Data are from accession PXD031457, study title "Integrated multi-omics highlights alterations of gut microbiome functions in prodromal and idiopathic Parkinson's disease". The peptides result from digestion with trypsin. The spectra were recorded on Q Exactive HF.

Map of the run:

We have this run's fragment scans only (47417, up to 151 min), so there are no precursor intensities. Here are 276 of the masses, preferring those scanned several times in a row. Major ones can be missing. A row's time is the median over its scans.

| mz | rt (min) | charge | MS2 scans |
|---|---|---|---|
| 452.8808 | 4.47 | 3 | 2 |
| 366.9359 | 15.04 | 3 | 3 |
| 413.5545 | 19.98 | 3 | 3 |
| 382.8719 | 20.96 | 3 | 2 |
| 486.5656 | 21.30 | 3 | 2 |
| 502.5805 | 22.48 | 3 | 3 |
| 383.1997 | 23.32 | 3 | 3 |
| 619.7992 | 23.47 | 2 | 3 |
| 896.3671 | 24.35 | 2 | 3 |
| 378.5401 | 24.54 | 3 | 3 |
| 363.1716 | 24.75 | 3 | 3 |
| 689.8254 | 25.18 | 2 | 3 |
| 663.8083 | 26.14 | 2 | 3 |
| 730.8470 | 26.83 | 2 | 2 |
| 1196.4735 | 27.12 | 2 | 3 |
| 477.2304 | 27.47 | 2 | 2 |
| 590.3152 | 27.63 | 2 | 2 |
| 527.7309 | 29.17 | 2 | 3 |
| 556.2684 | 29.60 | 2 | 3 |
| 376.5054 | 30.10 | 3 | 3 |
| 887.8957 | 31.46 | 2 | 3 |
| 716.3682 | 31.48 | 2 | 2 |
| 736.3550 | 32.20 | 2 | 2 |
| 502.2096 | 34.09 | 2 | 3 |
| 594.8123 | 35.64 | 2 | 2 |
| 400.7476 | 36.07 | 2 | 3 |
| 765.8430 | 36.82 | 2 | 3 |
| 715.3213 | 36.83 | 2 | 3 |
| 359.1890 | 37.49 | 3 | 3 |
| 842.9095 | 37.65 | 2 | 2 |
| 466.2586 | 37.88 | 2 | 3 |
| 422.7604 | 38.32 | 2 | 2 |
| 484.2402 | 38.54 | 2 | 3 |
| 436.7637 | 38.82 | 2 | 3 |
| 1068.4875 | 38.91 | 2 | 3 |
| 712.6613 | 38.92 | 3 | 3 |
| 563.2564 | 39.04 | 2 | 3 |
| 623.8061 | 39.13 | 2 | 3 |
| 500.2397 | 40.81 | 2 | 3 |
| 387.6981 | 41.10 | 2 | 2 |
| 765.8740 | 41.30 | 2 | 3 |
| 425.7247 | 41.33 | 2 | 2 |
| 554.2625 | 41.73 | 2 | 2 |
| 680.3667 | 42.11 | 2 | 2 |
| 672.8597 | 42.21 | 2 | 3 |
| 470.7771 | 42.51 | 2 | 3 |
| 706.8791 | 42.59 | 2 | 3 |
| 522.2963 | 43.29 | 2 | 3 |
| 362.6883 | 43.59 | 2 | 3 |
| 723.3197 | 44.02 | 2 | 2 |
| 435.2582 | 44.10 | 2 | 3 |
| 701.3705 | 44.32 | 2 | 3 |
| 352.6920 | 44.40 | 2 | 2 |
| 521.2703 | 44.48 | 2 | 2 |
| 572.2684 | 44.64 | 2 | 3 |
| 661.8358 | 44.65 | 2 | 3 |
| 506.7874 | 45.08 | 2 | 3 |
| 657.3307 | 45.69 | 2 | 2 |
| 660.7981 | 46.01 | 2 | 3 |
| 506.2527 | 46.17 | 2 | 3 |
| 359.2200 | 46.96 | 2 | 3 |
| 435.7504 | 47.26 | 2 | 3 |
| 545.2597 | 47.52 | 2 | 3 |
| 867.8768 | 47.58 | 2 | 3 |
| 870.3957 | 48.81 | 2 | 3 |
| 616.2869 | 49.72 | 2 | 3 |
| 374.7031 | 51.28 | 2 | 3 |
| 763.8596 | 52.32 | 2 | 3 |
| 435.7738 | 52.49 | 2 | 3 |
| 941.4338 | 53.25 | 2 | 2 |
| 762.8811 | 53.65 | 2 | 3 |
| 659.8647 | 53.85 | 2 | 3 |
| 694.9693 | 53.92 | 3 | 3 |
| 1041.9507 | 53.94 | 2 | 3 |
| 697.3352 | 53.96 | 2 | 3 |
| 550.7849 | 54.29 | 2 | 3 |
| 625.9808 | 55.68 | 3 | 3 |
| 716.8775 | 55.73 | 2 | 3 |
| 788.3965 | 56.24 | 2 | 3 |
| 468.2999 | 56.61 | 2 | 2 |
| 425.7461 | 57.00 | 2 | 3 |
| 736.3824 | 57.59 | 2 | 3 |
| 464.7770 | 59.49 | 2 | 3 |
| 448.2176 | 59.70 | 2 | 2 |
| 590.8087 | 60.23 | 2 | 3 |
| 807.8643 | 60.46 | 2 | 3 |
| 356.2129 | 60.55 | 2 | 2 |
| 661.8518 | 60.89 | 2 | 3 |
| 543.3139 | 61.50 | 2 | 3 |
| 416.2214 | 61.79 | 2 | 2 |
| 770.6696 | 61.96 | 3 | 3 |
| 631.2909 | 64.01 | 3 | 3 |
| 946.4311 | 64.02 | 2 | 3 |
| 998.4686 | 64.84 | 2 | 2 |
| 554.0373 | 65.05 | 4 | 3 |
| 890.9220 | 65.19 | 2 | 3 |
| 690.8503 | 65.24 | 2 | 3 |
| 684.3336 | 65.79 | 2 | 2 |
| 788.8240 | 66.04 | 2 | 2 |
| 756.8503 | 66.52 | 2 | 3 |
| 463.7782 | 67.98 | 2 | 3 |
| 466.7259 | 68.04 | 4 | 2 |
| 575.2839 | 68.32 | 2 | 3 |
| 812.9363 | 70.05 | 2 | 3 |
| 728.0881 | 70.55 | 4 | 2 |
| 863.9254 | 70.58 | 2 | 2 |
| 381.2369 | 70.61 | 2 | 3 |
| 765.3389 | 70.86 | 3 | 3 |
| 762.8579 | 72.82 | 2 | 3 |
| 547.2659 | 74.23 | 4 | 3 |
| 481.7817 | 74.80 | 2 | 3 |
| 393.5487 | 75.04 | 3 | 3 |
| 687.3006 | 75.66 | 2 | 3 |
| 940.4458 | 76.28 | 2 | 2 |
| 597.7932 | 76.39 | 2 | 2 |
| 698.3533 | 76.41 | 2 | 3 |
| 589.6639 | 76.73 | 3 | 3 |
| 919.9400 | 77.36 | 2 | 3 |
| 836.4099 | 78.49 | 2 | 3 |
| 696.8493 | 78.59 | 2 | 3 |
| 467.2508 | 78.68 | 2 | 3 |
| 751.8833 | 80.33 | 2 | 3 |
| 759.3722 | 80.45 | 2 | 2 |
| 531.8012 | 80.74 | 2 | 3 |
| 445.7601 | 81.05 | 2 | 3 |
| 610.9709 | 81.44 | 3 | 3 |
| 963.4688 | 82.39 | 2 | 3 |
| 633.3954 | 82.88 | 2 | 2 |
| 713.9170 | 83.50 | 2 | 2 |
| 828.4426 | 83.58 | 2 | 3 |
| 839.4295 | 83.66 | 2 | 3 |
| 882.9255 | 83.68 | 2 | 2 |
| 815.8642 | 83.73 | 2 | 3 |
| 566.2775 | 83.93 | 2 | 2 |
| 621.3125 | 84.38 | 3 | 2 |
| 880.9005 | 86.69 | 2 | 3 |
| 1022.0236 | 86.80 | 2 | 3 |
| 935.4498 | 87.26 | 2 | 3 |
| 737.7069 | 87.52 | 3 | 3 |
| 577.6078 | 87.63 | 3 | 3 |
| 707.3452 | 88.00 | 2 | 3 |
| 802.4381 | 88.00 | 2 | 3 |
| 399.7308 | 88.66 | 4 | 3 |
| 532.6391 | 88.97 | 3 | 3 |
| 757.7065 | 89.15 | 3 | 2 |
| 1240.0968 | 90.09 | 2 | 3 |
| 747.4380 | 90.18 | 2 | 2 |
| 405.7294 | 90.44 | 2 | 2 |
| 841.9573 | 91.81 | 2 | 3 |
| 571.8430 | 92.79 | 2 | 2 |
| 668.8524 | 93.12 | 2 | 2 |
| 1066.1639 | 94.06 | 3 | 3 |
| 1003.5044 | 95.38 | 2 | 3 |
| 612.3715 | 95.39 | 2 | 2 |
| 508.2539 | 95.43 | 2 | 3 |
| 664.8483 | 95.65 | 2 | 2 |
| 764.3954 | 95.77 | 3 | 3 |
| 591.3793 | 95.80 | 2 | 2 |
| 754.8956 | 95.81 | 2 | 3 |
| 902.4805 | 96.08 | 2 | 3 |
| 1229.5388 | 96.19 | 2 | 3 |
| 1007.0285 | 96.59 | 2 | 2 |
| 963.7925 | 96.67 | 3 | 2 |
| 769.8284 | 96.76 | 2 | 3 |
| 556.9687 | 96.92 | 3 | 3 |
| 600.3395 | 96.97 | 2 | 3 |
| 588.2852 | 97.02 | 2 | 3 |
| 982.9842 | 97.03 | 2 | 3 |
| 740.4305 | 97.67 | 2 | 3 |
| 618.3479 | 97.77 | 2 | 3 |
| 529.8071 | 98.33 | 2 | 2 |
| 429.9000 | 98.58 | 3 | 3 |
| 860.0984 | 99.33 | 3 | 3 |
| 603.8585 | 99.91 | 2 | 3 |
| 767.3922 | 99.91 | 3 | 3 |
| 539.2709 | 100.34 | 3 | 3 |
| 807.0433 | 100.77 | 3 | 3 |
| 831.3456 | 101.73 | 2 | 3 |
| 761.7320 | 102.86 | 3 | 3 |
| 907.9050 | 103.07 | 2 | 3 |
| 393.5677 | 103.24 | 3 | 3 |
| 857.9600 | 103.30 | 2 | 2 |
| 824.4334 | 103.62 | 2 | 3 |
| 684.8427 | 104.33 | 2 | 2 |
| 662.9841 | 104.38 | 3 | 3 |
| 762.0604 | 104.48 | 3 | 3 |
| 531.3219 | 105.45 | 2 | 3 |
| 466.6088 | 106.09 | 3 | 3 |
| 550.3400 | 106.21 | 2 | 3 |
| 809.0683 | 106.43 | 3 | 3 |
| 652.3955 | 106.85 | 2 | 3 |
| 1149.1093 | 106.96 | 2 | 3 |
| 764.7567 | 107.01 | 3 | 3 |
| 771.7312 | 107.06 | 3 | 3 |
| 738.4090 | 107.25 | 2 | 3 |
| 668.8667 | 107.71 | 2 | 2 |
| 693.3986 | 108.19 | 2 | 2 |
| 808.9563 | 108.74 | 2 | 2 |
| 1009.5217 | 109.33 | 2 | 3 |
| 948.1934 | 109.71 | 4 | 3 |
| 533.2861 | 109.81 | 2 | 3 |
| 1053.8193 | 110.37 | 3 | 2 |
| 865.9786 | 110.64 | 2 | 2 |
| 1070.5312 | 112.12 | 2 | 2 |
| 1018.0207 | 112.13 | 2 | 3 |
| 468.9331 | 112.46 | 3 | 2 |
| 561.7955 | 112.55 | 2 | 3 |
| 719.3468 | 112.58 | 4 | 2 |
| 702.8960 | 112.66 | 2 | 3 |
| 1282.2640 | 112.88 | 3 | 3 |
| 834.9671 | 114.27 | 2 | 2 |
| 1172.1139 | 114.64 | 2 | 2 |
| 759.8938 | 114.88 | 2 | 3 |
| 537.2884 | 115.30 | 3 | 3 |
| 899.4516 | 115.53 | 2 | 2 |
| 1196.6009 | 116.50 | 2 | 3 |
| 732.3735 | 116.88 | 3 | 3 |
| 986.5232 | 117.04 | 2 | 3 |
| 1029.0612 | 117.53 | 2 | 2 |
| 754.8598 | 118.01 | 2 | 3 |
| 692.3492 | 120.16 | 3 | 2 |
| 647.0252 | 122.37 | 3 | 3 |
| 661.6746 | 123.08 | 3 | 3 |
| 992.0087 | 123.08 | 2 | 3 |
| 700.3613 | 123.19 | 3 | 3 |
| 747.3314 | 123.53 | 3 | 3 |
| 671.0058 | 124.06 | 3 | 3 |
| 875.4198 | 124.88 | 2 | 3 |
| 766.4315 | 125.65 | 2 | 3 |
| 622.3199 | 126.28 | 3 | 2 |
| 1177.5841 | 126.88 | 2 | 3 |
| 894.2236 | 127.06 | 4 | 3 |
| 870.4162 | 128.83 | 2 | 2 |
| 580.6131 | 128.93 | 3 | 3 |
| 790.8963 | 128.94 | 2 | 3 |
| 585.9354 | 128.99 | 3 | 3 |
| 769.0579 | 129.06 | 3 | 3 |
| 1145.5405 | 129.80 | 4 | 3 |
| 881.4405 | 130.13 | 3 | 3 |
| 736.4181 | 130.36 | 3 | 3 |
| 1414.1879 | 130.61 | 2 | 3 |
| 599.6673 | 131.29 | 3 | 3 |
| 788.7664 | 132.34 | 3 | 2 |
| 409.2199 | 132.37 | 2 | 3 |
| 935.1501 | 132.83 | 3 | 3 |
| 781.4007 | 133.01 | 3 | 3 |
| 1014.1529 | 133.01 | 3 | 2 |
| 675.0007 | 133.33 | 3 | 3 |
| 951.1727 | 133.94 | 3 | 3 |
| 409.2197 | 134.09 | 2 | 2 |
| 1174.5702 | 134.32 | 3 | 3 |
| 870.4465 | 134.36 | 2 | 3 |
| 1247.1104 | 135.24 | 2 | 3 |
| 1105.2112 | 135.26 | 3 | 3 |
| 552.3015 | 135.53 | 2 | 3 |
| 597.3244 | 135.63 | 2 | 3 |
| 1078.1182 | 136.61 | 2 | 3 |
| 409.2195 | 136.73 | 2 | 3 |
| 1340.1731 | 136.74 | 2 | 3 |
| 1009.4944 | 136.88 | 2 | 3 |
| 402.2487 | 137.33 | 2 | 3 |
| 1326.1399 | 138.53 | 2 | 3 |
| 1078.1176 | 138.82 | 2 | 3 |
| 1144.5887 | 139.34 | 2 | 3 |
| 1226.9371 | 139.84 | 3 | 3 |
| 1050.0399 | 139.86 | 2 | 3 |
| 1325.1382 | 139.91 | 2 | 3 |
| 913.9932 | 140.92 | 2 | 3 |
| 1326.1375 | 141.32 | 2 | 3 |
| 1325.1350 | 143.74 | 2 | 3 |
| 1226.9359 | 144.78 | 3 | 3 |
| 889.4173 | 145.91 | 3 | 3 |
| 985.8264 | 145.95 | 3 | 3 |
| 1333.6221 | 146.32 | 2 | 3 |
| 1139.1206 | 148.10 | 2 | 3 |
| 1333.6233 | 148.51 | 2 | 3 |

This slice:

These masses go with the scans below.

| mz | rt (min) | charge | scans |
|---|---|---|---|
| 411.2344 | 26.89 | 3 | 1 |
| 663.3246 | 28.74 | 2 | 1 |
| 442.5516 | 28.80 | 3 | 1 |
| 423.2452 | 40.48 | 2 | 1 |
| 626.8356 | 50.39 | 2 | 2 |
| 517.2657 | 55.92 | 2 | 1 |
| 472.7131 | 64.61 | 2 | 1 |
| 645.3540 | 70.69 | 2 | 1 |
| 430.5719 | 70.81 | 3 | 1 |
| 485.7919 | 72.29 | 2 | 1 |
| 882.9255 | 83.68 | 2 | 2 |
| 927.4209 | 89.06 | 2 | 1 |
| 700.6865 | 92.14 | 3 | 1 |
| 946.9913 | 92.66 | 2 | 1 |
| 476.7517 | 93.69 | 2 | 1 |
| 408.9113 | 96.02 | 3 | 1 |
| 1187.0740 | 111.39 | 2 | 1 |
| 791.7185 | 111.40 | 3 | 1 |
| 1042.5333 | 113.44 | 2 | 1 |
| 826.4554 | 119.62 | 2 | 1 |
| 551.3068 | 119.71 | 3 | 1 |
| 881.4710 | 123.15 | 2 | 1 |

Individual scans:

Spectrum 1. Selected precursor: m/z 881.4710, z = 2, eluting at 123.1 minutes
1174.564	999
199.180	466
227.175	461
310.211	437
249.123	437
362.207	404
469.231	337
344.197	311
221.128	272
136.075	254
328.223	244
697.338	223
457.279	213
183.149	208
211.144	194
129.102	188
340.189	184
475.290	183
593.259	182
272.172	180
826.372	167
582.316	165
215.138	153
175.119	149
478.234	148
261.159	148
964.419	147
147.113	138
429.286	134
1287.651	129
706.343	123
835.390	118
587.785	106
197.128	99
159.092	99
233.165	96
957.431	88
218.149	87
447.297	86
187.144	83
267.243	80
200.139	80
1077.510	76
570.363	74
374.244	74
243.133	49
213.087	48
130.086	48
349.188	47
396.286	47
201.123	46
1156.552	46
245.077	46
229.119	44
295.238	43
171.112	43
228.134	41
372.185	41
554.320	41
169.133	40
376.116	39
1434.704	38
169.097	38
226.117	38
Sequence: LLTFLPLEEIDEMAK
How sure: secure, 99%
Assignments: 129.102 y1-H2O+ | 130.086 y1-NH3+ | 147.113 y1+ | 183.149 internal LP-CO | 187.144 internal LT-CO | 197.128 internal LT-H2O | 199.180 a2+ | 200.139 y2-H2O+ | 201.123 y2-NH3+ | 211.144 internal LP | 215.138 internal LT | 218.149 y2+ | 221.128 internal TF-CO | 227.175 b2+ | 229.119 internal ID | 233.165 internal FL-CO | 243.133 internal LE | 245.077 internal DE | 249.123 internal TF | 261.159 internal FL | 310.211 b3-H2O+ | 328.223 b3+ | 340.189 internal PLE | 344.197 internal LTF-H2O | 349.188 y3+ | 362.207 internal LTF | 376.116 internal DEM | 447.297 a4+ | 457.279 b4-H2O+ | 469.231 internal PLEE | 475.290 b4+ | 478.234 y4+ | 570.363 b5-H2O+ | 582.316 internal PLEEI | 587.785 y10++ | 593.259 y5+ | 697.338 internal PLEEID | 706.343 y6+ | 835.390 y7+ | 964.419 y8+ | 1077.510 y9+ | 1156.552 y10-H2O+ | 1174.564 y10+ | 1287.651 y11+ | 1434.704 y12+

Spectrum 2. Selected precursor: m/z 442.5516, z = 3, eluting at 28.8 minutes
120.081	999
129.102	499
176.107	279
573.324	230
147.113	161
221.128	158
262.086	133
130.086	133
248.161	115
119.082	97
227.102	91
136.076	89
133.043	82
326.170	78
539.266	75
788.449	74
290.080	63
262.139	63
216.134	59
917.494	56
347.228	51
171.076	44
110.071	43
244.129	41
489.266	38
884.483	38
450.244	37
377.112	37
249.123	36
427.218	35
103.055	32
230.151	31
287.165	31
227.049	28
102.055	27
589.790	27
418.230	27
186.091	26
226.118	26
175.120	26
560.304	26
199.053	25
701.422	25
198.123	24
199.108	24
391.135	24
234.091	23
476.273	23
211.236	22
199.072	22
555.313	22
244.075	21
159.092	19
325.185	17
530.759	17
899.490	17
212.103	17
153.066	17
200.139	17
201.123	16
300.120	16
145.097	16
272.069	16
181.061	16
Sequence: FTC[Carbamidomethyl]ESKPEVTK
How sure: secure, 99%
Assignments: 102.055 imm(E) | 120.081 imm(F) | 129.102 y1-H2O+ | 130.086 y1-NH3+ | 133.043 imm(C(cam)) | 147.113 y1+ | 198.123 internal SK-H2O | 199.108 internal PE-CO | 201.123 internal VT | 216.134 internal SK | 221.128 a2+ | 227.102 internal PE | 230.151 y2-H2O+ | 234.091 internal TC[Carbamidomethyl]-CO | 244.075 internal TC[Carbamidomethyl]-H2O | 248.161 y2+ | 249.123 b2+ | 262.086 internal TC[Carbamidomethyl] | 272.069 internal C[Carbamidomethyl]E-H2O | 287.165 y5++ | 290.080 internal C[Carbamidomethyl]E | 326.170 internal PEV | 347.228 y3+ | 377.112 internal C[Carbamidomethyl]ES | 427.218 internal PEVT | 450.244 y8-H2O++ | 476.273 y4+ | 539.266 y9++ | 555.313 y5-H2O+ | 573.324 y5+ | 589.790 y10++ | 701.422 y6+ | 788.449 y7+ | 899.490 y8-H2O+ | 917.494 y8+

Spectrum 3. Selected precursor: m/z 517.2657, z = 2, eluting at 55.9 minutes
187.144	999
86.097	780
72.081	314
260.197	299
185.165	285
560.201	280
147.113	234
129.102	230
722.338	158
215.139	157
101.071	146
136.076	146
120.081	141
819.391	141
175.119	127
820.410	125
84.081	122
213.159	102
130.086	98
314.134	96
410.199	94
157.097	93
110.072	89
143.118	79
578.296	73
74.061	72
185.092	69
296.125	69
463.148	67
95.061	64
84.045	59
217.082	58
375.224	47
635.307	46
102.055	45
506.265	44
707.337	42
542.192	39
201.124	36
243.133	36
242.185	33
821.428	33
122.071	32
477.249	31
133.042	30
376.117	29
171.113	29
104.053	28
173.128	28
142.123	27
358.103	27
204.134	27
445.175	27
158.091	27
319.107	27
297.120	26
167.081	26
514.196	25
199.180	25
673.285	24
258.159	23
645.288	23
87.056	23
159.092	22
Sequence: TLPSEMDIK
How sure: secure, 99%
Assignments: 74.061 a1+ | 84.045 imm(E-H2O) | 84.081 imm(K-NH3) | 86.097 imm(L/I) | 102.055 imm(E) | 104.053 imm(M) | 129.102 y1-H2O+ | 130.086 y1-NH3+ | 147.113 y1+ | 157.097 internal PS-CO | 167.081 internal PS-H2O | 185.092 internal PS | 187.144 a2+ | 215.139 b2+ | 217.082 internal SE | 242.185 y2-H2O+ | 260.197 y2+ | 296.125 internal PSE-H2O | 314.134 internal PSE | 375.224 y3+ | 376.117 internal EMD | 410.199 y7++ | 445.175 internal PSEM | 463.148 internal SEMD | 506.265 y4+ | 560.201 internal PSEMD | 635.307 y5+ | 673.285 internal PSEMDI | 722.338 y6+ | 819.391 y7+

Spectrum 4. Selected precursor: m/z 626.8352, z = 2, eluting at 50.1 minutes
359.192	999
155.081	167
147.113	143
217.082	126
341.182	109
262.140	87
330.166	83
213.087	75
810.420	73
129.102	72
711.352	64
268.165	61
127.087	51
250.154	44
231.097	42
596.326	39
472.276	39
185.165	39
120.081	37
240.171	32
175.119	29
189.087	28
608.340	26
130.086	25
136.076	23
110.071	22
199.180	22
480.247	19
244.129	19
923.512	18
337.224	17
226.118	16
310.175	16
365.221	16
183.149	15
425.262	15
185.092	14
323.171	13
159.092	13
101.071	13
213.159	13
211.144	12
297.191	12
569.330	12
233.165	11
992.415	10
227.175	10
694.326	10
Sequence: SELIVN[Deamidated]GNHIR
How sure: secure, 98%
Assignments: 110.071 imm(H) | 175.119 y1+ | 189.087 a2+ | 217.082 b2+ | 330.166 b3+ | 425.262 y3+ | 596.326 y5+ | 694.326 y6-NH3+ | 711.352 y6+ | 810.420 y7+ | 923.512 y8+

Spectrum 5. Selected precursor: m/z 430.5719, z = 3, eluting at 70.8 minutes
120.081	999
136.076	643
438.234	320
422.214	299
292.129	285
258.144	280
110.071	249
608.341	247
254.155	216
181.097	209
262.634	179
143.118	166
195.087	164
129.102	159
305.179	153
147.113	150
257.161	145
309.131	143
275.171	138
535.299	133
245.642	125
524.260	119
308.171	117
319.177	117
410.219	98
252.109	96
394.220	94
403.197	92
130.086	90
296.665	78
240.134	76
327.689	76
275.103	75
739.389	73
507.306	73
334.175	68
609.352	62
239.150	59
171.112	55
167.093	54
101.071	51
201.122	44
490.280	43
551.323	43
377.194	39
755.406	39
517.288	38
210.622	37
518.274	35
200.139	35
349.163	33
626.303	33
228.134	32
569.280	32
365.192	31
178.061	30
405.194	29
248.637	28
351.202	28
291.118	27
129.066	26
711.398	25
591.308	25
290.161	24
Sequence: LGHNLFGIYQK
How sure: secure, 99%
Assignments: 101.071 imm(Q) | 110.071 imm(H) | 120.081 imm(F) | 129.102 y1-H2O+ | 130.086 y1-NH3+ | 136.076 imm(Y) | 143.118 a2+ | 147.113 y1+ | 167.093 internal GH-CO | 171.112 b2+ | 195.087 internal GH | 200.139 internal NL-CO | 228.134 internal NL | 252.109 internal HN | 257.161 y2-H2O+ | 258.144 y2-NH3+ | 275.171 y2+ | 290.161 b3-H2O+ | 292.129 internal YQ | 308.171 b3+ | 309.131 internal GHN | 334.175 internal GIY | 365.192 internal HNL | 394.220 a4+ | 422.214 b4+ | 438.234 y3+ | 507.306 a5+ | 517.288 b5-H2O+ | 518.274 b5-NH3+ | 535.299 b5+ | 551.323 y4+ | 591.308 y5-NH3+ | 608.341 y5+ | 711.398 a7+ | 739.389 b7+ | 755.406 y6+

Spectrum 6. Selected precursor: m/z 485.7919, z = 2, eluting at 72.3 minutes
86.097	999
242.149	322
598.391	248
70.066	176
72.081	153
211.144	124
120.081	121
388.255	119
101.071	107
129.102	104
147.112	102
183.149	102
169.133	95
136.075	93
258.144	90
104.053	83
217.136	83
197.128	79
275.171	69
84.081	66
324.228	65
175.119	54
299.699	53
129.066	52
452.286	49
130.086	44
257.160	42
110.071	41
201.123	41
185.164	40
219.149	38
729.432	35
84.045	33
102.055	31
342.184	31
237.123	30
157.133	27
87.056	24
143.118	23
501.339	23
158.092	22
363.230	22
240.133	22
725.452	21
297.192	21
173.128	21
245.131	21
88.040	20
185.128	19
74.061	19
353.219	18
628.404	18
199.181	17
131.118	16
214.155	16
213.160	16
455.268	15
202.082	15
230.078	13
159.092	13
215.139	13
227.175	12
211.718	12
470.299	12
Sequence: no confident match

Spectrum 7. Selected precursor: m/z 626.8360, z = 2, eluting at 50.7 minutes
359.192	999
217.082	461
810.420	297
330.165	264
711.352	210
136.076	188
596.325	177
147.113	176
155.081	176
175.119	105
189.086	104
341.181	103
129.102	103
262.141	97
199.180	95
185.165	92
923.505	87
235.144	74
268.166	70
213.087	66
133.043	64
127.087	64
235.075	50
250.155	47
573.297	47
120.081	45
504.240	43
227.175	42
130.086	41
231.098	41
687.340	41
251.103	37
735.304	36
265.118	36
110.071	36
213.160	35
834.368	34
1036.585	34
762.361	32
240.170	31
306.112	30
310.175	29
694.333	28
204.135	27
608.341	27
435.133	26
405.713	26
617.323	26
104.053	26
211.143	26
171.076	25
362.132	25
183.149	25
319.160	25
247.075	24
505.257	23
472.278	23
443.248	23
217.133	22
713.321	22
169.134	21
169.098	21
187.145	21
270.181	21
The same precursor as scan 4. Recurring here: scan 4's b2+, b3+, y1+, y5+, y6+, y7+ and y8+.
Sequence: SELIVN[Deamidated]GNHIR
How sure: secure, 99%
Assignments: 110.071 imm(H) | 175.119 y1+ | 189.086 a2+ | 217.082 b2+ | 330.165 b3+ | 405.713 y7++ | 443.248 b4+ | 596.325 y5+ | 711.352 y6+ | 810.420 y7+ | 923.505 y8+ | 1036.585 y9+

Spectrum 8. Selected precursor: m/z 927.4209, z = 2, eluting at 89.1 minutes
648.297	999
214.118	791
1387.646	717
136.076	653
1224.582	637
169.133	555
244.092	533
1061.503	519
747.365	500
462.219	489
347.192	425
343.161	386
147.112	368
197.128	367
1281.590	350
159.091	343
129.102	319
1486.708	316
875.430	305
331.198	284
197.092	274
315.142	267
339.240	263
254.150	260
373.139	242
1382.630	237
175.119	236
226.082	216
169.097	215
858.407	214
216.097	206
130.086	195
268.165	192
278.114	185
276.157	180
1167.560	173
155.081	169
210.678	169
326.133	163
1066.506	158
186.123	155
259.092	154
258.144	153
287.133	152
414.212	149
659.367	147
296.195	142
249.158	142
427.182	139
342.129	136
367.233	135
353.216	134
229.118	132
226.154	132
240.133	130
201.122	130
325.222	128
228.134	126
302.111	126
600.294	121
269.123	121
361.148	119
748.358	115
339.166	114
Sequence: VNEETGYWQVWDAEK
How sure: secure, 99%
Assignments: 129.102 y1-H2O+ | 130.086 y1-NH3+ | 136.076 imm(Y) | 147.112 y1+ | 159.091 imm(W) | 186.123 a2+ | 197.092 b2-NH3+ | 214.118 b2+ | 216.097 internal NE-CO | 226.082 internal NE-H2O | 228.134 internal QV | 244.092 internal NE | 258.144 y2-H2O+ | 259.092 internal EE | 276.157 y2+ | 302.111 internal WD | 315.142 internal WQ | 326.133 b3-NH3+ | 343.161 b3+ | 347.192 y3+ | 414.212 internal WQV | 462.219 y4+ | 600.294 internal WQVW | 648.297 y5+ | 747.365 y6+ | 875.430 y7+ | 1061.503 y8+ | 1281.590 y10+ | 1382.630 y11+

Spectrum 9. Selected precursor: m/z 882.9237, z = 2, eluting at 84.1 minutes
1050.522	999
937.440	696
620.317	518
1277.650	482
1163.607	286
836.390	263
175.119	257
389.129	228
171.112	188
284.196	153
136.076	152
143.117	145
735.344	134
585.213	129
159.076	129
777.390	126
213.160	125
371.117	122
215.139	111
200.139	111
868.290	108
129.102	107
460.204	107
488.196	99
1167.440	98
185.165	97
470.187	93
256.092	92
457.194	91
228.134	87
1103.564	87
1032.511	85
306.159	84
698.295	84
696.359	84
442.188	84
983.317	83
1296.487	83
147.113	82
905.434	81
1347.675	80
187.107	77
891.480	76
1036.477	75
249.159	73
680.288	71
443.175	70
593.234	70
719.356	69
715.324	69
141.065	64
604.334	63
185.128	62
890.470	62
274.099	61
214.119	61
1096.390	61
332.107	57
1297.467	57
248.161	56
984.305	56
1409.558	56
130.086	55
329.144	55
Sequence: GTDDVNILTTDSNIMR
How sure: secure, 99%
Assignments: 141.065 b2-H2O+ | 159.076 b2+ | 175.119 y1+ | 200.139 internal NI-CO | 214.119 internal VN | 215.139 internal LT | 228.134 internal NI | 256.092 b3-H2O+ | 306.159 y2+ | 329.144 internal DVN | 332.107 internal TDD | 371.117 b4-H2O+ | 389.129 b4+ | 460.204 a5+ | 470.187 b5-H2O+ | 488.196 b5+ | 585.213 b6-NH3+ | 620.317 y5+ | 698.295 b7-NH3+ | 715.324 b7+ | 735.344 y6+ | 836.390 y7+ | 937.440 y8+ | 1032.511 y9-H2O+ | 1050.522 y9+ | 1163.607 y10+ | 1277.650 y11+

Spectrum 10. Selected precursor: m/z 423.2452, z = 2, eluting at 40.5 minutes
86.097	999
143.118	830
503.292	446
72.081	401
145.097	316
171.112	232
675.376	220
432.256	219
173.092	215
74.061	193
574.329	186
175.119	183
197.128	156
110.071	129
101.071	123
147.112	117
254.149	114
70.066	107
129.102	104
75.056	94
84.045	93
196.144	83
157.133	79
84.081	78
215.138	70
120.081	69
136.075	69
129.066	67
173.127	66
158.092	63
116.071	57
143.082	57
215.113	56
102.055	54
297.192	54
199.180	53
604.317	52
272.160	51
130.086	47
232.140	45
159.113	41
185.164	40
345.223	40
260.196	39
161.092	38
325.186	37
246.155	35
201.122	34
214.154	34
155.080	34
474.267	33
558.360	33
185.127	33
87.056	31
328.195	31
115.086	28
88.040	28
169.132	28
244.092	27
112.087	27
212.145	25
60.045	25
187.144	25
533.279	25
Sequence: GITAASLGR
How sure: secure, 98%
Assignments: 60.045 imm(S) | 74.061 imm(T) | 86.097 imm(L/I) | 112.087 imm(R-NH3) | 115.086 internal AA-CO | 143.082 internal AA | 143.118 a2+ | 145.097 internal TA-CO | 155.080 internal TA-H2O | 158.092 y1-NH3+ | 171.112 b2+ | 173.092 internal TA | 173.127 internal SL-CO | 175.119 y1+ | 187.144 internal IT-CO | 197.128 internal IT-H2O | 201.122 internal SL | 215.113 y2-NH3+ | 215.138 internal IT | 232.140 y2+ | 254.149 b3-H2O+ | 272.160 b3+ | 325.186 b4-H2O+ | 328.195 y3-NH3+ | 345.223 y3+ | 432.256 y4+ | 503.292 y5+ | 574.329 y6+ | 675.376 y7+

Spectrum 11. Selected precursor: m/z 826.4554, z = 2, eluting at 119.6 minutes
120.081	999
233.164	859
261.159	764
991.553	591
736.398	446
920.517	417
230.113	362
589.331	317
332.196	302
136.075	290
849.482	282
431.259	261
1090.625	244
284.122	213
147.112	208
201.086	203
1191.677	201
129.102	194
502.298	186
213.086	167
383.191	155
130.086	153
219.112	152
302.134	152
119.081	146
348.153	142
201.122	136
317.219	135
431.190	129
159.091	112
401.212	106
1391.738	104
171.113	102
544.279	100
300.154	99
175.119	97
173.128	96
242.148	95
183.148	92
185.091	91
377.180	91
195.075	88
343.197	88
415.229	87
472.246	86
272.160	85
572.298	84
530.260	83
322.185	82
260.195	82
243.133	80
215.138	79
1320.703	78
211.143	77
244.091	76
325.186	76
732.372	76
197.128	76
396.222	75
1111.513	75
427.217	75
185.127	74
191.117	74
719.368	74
Sequence: LFAETVAAIFSANGIK
How sure: secure, 99%
Assignments: 120.081 imm(F) | 129.102 y1-H2O+ | 130.086 y1-NH3+ | 147.112 y1+ | 171.113 internal VA | 173.128 internal TV-CO | 185.127 internal AI | 191.117 internal FA-CO | 201.086 internal AE | 201.122 internal TV | 219.112 internal FA | 233.164 a2+ | 242.148 internal VAA | 260.195 y2+ | 261.159 b2+ | 272.160 internal TVA | 284.122 internal AET-H2O | 302.134 internal AET | 317.219 y3+ | 332.196 b3+ | 343.197 internal TVAA | 348.153 internal FAE | 431.259 y4+ | 502.298 y5+ | 544.279 b5-H2O+ | 572.298 y6-NH3+ | 589.331 y6+ | 719.368 y7-NH3+ | 736.398 y7+ | 849.482 y8+ | 920.517 y9+ | 991.553 y10+ | 1090.625 y11+ | 1191.677 y12+ | 1320.703 y13+ | 1391.738 y14+

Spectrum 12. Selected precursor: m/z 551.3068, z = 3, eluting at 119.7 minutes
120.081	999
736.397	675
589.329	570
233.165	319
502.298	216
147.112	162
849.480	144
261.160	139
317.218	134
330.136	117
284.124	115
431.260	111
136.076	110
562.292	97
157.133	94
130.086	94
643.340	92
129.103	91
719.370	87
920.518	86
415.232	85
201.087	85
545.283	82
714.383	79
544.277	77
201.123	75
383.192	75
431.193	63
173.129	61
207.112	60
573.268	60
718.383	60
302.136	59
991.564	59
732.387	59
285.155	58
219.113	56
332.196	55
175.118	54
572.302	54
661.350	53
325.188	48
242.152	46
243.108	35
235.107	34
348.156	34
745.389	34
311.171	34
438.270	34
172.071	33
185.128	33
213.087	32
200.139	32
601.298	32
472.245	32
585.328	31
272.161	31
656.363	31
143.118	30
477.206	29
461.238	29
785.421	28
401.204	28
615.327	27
Same neutral mass as scan 11, in a different charge state and at about the same time. The peaks in common include scan 11's y3+, y4+, y5+, y6+, y7+, y8+, y9+ and y10+.
Sequence: LFAETVAAIFSANGIK
How sure: secure, 99%
Assignments: 120.081 imm(F) | 129.103 y1-H2O+ | 130.086 y1-NH3+ | 147.112 y1+ | 157.133 internal AI-CO | 172.071 internal NG | 173.129 internal TV-CO | 185.128 internal AI | 201.087 internal AE | 201.123 internal TV | 207.112 internal FS-CO | 219.113 internal FA | 233.165 a2+ | 235.107 internal FS | 243.108 internal ANG | 261.160 b2+ | 272.161 internal TVA | 284.124 internal AET-H2O | 285.155 internal NGI | 302.136 internal AET | 317.218 y3+ | 332.196 b3+ | 348.156 internal FAE | 401.204 internal AETV | 431.260 y4+ | 461.238 b4+ | 502.298 y5+ | 544.277 b5-H2O+ | 562.292 b5+ | 572.302 y6-NH3+ | 589.329 y6+ | 643.340 b6-H2O+ | 661.350 b6+ | 714.383 b7-H2O+ | 718.383 y7-H2O+ | 719.370 y7-NH3+ | 732.387 b7+ | 736.397 y7+ | 785.421 b8-H2O+ | 849.480 y8+ | 920.518 y9+ | 991.564 y10+

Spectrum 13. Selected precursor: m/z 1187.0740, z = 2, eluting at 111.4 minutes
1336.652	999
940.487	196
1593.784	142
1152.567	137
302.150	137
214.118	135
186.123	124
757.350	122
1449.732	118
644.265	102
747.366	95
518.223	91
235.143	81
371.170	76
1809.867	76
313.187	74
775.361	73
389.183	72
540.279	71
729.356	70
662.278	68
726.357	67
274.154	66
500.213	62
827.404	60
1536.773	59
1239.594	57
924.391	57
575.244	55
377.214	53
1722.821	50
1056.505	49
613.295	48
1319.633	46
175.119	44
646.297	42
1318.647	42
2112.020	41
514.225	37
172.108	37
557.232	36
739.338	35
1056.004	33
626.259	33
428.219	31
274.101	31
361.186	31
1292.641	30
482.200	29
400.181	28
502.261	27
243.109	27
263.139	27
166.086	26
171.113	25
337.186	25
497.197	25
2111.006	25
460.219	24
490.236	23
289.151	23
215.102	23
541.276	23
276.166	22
Sequence: YVPGFSEGSLPSPDLTWYTTR
How sure: secure, 99%
Assignments: 175.119 y1+ | 235.143 a2+ | 263.139 b2+ | 274.101 internal SEG | 276.166 y2+ | 302.150 internal PGF | 377.214 y3+ | 389.183 internal PGFS | 518.223 internal PGFSE | 540.279 y4+ | 575.244 internal PGFSEG | 613.295 internal PDLTW | 726.357 y5+ | 827.404 y6+ | 940.487 y7+ | 1056.004 y19++ | 1056.505 y19++ M+1 | 1152.567 y9+ | 1239.594 y10+ | 1318.647 b13+ | 1319.633 y11-NH3+ | 1336.652 y11+ | 1449.732 y12+ | 1536.773 y13+ | 1593.784 y14+ | 1722.821 y15+ | 1809.867 y16+ | 2111.006 y19+ | 2112.020 y19+ M+1

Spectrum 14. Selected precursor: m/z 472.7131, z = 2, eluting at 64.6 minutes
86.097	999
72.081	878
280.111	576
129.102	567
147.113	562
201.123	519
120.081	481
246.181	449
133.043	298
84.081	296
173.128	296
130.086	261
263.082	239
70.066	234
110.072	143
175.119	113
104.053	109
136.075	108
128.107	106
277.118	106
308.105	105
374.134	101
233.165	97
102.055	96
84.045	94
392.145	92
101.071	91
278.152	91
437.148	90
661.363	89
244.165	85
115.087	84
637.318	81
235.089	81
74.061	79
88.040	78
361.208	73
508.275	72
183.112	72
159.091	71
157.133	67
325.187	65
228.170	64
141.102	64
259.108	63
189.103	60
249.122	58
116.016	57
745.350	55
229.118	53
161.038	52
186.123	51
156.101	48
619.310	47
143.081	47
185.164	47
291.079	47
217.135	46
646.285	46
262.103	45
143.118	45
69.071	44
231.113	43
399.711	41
Sequence: C[Carbamidomethyl]FEFDVK
How sure: secure, 99%
Assignments: 72.081 imm(V) | 84.045 imm(E-H2O) | 84.081 imm(K-NH3) | 88.040 imm(D) | 102.055 imm(E) | 120.081 imm(F) | 129.102 y1-H2O+ | 130.086 y1-NH3+ | 133.043 a1+ | 147.113 y1+ | 228.170 y2-H2O+ | 246.181 y2+ | 280.111 a2+ | 308.105 b2+ | 361.208 y3+ | 374.134 internal EFD-H2O | 392.145 internal EFD | 437.148 b3+ | 508.275 y4+ | 619.310 y5-H2O+ | 637.318 y5+

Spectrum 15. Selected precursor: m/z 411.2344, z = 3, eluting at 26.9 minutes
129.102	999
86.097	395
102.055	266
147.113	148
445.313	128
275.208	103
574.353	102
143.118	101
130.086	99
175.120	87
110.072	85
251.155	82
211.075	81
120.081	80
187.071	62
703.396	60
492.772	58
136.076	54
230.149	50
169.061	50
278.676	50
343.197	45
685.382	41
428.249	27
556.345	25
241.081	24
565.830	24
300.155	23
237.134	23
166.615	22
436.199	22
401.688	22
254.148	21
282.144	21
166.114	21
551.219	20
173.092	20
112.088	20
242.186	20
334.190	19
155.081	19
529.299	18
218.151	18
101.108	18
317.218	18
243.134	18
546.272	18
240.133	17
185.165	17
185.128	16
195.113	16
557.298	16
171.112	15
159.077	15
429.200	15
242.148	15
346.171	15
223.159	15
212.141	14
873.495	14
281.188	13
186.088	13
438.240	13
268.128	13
Sequence: TKEGLEEGLKK
How sure: secure, 99%
Assignments: 86.097 imm(L/I) | 101.108 imm(K) | 102.055 imm(E) | 129.102 y1-H2O+ | 130.086 y1-NH3+ | 147.113 y1+ | 212.141 b2-H2O+ | 223.159 y4++ | 230.149 b2+ | 275.208 y2+ | 278.676 y5-H2O++ | 282.144 internal EGL-H2O | 300.155 internal EGL | 343.197 y6-H2O++ | 428.249 y8-H2O++ | 429.200 internal EGLE | 445.313 y4+ | 492.772 y9-H2O++ | 529.299 b5+ | 556.345 y5-H2O+ | 565.830 y10++ | 574.353 y5+ | 685.382 y6-H2O+ | 703.396 y6+ | 873.495 y8+

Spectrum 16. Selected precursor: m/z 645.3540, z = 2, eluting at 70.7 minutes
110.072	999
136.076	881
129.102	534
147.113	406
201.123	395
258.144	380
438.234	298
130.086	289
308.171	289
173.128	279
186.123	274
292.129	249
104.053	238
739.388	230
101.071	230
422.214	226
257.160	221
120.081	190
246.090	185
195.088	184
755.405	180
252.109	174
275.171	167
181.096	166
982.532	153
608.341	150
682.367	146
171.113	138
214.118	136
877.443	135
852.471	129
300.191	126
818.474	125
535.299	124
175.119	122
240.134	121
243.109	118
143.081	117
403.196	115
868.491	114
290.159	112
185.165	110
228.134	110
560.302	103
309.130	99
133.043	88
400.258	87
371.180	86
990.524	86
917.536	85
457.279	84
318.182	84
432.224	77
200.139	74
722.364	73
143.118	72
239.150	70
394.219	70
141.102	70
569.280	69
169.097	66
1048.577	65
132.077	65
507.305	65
Same neutral mass as scan 5, in a different charge state and at about the same time. Recurring here: that scan's b4+, b5+, b7+, y1+, y2+, y3+, y5+ and y6+.
Sequence: LGHNLFGIYQK
How sure: secure, 99%
Assignments: 101.071 imm(Q) | 110.072 imm(H) | 120.081 imm(F) | 129.102 y1-H2O+ | 130.086 y1-NH3+ | 136.076 imm(Y) | 143.118 a2+ | 147.113 y1+ | 171.113 b2+ | 195.088 internal GH | 200.139 internal NL-CO | 228.134 internal NL | 252.109 internal HN | 257.160 y2-H2O+ | 258.144 y2-NH3+ | 275.171 y2+ | 290.159 b3-H2O+ | 292.129 internal YQ | 308.171 b3+ | 309.130 internal GHN | 318.182 internal LFG | 394.219 a4+ | 422.214 b4+ | 432.224 internal NLFG | 438.234 y3+ | 507.305 a5+ | 535.299 b5+ | 560.302 y9++ | 608.341 y5+ | 682.367 b6+ | 722.364 b7-NH3+ | 739.388 b7+ | 755.405 y6+ | 852.471 b8+ | 868.491 y7+ | 982.532 y8+

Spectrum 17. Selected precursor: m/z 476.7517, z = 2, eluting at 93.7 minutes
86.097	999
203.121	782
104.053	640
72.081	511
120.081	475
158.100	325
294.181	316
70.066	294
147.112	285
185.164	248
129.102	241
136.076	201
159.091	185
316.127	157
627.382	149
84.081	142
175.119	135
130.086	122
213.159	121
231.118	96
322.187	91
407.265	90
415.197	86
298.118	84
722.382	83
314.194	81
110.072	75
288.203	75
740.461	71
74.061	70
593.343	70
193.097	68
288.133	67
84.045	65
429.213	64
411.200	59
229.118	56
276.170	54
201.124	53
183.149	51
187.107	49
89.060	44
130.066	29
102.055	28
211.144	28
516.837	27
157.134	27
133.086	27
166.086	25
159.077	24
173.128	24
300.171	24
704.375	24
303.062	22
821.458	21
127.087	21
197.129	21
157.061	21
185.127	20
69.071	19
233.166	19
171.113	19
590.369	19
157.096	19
Sequence: MVEWLFK
How sure: secure, 99%
Assignments: 72.081 imm(V) | 84.045 imm(E-H2O) | 84.081 imm(K-NH3) | 86.097 imm(L/I) | 102.055 imm(E) | 104.053 imm(M) | 120.081 imm(F) | 129.102 y1-H2O+ | 130.086 y1-NH3+ | 147.112 y1+ | 159.091 imm(W) | 201.124 internal VE-CO | 203.121 a2+ | 229.118 internal VE | 231.118 b2+ | 276.170 y2-H2O+ | 288.133 internal EW-CO | 294.181 y2+ | 298.118 internal EW-H2O | 300.171 internal WL | 316.127 internal EW | 407.265 y3+ | 411.200 internal EWL-H2O | 415.197 internal VEW | 429.213 internal EWL | 593.343 y4+ | 704.375 y5-H2O+ | 722.382 y5+ | 821.458 y6+

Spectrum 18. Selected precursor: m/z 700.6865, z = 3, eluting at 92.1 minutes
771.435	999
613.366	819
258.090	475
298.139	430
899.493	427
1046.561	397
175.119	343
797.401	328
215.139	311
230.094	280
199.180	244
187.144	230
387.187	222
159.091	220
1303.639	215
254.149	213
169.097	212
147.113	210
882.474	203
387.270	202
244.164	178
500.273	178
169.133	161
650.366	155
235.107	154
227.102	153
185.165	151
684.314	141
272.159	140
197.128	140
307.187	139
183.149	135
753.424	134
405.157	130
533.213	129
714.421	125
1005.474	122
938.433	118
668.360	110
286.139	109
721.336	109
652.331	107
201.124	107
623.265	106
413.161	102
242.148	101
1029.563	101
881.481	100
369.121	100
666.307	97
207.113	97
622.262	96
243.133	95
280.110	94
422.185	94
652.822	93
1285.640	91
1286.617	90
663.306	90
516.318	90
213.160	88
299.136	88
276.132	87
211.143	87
Sequence: ITGLDPAEPC[Carbamidomethyl]FQGTPELVR
How sure: secure, 99%
Assignments: 169.097 internal PA | 175.119 y1+ | 185.165 internal LV-CO | 187.144 a2+ | 197.128 b2-H2O+ | 213.160 internal LV | 215.139 b2+ | 227.102 internal EP | 230.094 internal PC[Carbamidomethyl]-CO | 243.133 internal EL | 244.164 a3+ | 254.149 b3-H2O+ | 258.090 internal PC[Carbamidomethyl] | 272.159 b3+ | 276.132 internal FQ | 286.139 internal GLD | 298.139 internal PAE | 307.187 y5++ | 387.187 internal TGLD | 387.270 y3+ | 405.157 internal PC[Carbamidomethyl]F | 500.273 b5+ | 516.318 y4+ | 533.213 internal PC[Carbamidomethyl]FQ | 613.366 y5+ | 652.331 y11++ | 668.360 b7+ | 753.424 y7-H2O+ | 771.435 y7+ | 797.401 b8+ | 881.481 y8-H2O+ | 882.474 y8-NH3+ | 899.493 y8+ | 1046.561 y9+ | 1285.640 y11-H2O+ | 1286.617 y11-NH3+ | 1303.639 y11+

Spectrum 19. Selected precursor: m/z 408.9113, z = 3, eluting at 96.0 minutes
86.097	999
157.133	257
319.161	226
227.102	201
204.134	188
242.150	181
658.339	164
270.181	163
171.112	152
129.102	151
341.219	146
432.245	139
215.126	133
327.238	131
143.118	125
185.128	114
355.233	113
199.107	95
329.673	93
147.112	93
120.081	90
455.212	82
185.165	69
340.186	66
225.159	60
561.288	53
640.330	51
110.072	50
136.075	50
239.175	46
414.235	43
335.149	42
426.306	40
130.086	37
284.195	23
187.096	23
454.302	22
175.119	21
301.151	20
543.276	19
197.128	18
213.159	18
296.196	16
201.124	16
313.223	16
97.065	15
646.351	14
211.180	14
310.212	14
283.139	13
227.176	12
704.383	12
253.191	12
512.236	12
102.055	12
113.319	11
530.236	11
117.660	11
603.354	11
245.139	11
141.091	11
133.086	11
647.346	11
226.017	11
Sequence: AIGLVIPELN[Deamidated]GK
How sure: secure, 99%
Assignments: 86.097 imm(L/I) | 102.055 imm(E) | 129.102 y1-H2O+ | 130.086 y1-NH3+ | 143.118 internal IG-CO | 147.112 y1+ | 157.133 a2+ | 171.112 internal IG | 185.128 b2+ | 185.165 internal LV-CO | 199.107 internal PE-CO | 204.134 y2+ | 213.159 internal LV | 227.102 internal PE | 242.150 b3+ | 270.181 internal GLV | 284.195 internal IGL | 301.151 y3-H2O+ | 310.212 internal VIP | 319.161 y3+ | 327.238 a4+ | 329.673 y6++ | 340.186 internal IPE | 355.233 b4+ | 414.235 y4-H2O+ | 426.306 a5+ | 432.245 y4+ | 454.302 b5+ | 455.212 internal PELN[Deamidated] | 512.236 internal PELN[Deamidated]G | 543.276 y5-H2O+ | 561.288 y5+ | 640.330 y6-H2O+ | 658.339 y6+

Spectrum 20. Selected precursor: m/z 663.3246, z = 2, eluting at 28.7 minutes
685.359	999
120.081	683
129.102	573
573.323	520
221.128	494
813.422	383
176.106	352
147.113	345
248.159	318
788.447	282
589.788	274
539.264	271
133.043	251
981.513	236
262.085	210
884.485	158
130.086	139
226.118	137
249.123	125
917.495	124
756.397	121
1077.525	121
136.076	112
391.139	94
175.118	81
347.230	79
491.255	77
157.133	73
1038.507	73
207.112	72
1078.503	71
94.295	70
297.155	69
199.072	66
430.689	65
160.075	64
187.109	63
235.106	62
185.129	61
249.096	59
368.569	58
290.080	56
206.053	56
Same neutral mass as scan 2, at another charge and at about the same time. Shared peaks include scan 2's y1+, y2+, y3+, y5+, y7+, y8+, y9++ and y10++.
Sequence: FTC[Carbamidomethyl]ESKPEVTK
How sure: secure, 99%
Assignments: 120.081 imm(F) | 129.102 y1-H2O+ | 130.086 y1-NH3+ | 133.043 imm(C(cam)) | 147.113 y1+ | 221.128 a2+ | 248.159 y2+ | 249.123 b2+ | 262.085 internal TC[Carbamidomethyl] | 290.080 internal C[Carbamidomethyl]E | 347.230 y3+ | 391.139 b3-H2O+ | 539.264 y9++ | 573.323 y5+ | 589.788 y10++ | 788.447 y7+ | 917.495 y8+ | 1077.525 y9+

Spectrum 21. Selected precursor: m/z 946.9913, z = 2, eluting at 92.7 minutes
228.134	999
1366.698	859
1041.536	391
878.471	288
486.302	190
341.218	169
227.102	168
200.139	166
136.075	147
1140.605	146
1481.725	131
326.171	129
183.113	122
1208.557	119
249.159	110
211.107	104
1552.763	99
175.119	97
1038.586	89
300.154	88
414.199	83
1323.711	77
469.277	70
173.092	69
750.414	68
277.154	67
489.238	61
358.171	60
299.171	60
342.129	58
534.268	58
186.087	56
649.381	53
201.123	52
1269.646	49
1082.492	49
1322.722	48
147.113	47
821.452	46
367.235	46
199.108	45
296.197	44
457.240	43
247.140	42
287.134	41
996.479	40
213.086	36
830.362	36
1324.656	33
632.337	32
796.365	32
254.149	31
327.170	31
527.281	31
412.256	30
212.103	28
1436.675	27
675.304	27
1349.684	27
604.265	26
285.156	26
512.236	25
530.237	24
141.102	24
Sequence: INIADPEVYGATYPLTR
How sure: secure, 99%
Assignments: 136.075 imm(Y) | 173.092 internal AT | 175.119 y1+ | 199.108 internal PE-CO | 200.139 a2+ | 211.107 b2-NH3+ | 213.086 internal DP | 227.102 internal PE | 228.134 b2+ | 299.171 internal NIA | 300.154 internal IAD | 326.171 internal PEV | 341.218 b3+ | 342.129 internal DPE | 412.256 b4+ | 414.199 internal NIAD | 469.277 y4-NH3+ | 486.302 y4+ | 527.281 b5+ | 632.337 y5-NH3+ | 750.414 y6+ | 821.452 y7+ | 878.471 y8+ | 1041.536 y9+ | 1140.605 y10+ | 1269.646 y11+ | 1349.684 y12-NH3+ | 1366.698 y12+ | 1481.725 y13+ | 1552.763 y14+

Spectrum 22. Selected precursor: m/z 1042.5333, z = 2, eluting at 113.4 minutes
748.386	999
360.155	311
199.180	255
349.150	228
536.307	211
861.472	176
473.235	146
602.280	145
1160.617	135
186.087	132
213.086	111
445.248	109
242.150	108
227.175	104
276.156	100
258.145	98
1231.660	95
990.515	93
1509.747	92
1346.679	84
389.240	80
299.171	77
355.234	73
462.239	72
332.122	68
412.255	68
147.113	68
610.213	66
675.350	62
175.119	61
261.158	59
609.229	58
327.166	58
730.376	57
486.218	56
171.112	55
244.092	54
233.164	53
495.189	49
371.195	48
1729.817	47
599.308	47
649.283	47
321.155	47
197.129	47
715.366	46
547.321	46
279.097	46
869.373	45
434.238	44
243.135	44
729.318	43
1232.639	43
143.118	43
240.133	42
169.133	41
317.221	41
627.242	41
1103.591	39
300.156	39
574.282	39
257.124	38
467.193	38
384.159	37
Sequence: IIQGYYDAGLEIPDFIEK
How sure: secure, 99%
Assignments: 143.118 internal GL-CO | 147.113 y1+ | 171.112 internal GL | 186.087 internal QG | 199.180 a2+ | 213.086 internal PD | 227.175 b2+ | 233.164 internal FI-CO | 242.150 internal IQ | 243.135 internal LE | 244.092 internal DAG | 258.145 y2-H2O+ | 261.158 internal FI | 276.156 y2+ | 279.097 internal YD | 299.171 internal IQG | 300.156 internal GLE | 349.150 internal QGY | 355.234 b3+ | 360.155 internal PDF | 371.195 internal AGLE | 389.240 y3+ | 412.255 b4+ | 536.307 y4+ | 602.280 internal PDFIE | 730.376 y6-H2O+ | 748.386 y6+ | 861.472 y7+ | 990.515 y8+ | 1103.591 y9+ | 1160.617 y10+ | 1231.660 y11+ | 1346.679 y12+ | 1509.747 y13+ | 1729.817 y15+

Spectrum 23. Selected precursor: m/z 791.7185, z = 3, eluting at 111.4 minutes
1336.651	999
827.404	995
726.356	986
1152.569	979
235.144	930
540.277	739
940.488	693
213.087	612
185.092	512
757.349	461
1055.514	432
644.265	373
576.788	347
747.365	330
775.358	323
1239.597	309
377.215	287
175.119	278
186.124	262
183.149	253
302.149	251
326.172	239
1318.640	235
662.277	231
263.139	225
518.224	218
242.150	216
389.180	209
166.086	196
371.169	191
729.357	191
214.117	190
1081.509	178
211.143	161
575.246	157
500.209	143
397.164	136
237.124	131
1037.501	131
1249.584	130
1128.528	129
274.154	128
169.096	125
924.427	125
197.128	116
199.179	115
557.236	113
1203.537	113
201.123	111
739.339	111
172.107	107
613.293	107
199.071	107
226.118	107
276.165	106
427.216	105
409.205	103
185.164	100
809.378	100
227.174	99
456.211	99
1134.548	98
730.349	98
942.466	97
The same neutral mass as scan 13, in a different charge state and at about the same time. Shared peaks include that scan's y3+, y4+, y5+, y6+, y7+, y9+, y10+ and y11+.
Sequence: YVPGFSEGSLPSPDLTWYTTR
How sure: secure, 99%
Assignments: 175.119 y1+ | 183.149 internal LP-CO | 185.092 internal PS | 197.128 internal VP | 201.123 internal SL | 211.143 internal LP | 213.087 internal PD | 235.144 a2+ | 263.139 b2+ | 276.165 y2+ | 302.149 internal PGF | 326.172 internal PDL | 377.215 y3+ | 389.180 internal PGFS | 427.216 internal PDLT | 518.224 internal PGFSE | 540.277 y4+ | 575.246 internal PGFSEG | 576.788 y9++ | 613.293 internal PDLTW | 726.356 y5+ | 827.404 y6+ | 940.488 y7+ | 1037.501 b10+ | 1055.514 y8+ | 1134.548 b11+ | 1152.569 y9+ | 1239.597 y10+ | 1318.640 b13+ | 1336.651 y11+

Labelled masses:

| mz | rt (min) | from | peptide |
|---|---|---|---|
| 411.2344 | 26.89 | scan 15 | TKEGLEEGLKK |
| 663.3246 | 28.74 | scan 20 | FTC[Carbamidomethyl]ESKPEVTK |
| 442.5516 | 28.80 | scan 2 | FTC[Carbamidomethyl]ESKPEVTK |
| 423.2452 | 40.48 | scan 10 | GITAASLGR |
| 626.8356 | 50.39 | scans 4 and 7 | SELIVN[Deamidated]GNHIR |
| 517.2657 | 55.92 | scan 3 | TLPSEMDIK |
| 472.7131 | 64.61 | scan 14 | C[Carbamidomethyl]FEFDVK |
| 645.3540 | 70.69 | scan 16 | LGHNLFGIYQK |
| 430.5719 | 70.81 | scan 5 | LGHNLFGIYQK |
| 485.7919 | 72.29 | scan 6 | unassigned |
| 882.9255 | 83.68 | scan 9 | GTDDVNILTTDSNIMR |
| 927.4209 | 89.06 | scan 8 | VNEETGYWQVWDAEK |
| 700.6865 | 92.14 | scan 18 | ITGLDPAEPC[Carbamidomethyl]FQGTPELVR |
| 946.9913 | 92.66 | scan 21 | INIADPEVYGATYPLTR |
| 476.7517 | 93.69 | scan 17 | MVEWLFK |
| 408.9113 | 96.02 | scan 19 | AIGLVIPELN[Deamidated]GK |
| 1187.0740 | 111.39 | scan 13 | YVPGFSEGSLPSPDLTWYTTR |
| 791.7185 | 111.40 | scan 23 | YVPGFSEGSLPSPDLTWYTTR |
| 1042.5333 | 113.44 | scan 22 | IIQGYYDAGLEIPDFIEK |
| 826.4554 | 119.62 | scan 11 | LFAETVAAIFSANGIK |
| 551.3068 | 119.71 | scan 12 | LFAETVAAIFSANGIK |
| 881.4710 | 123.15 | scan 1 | LLTFLPLEEIDEMAK |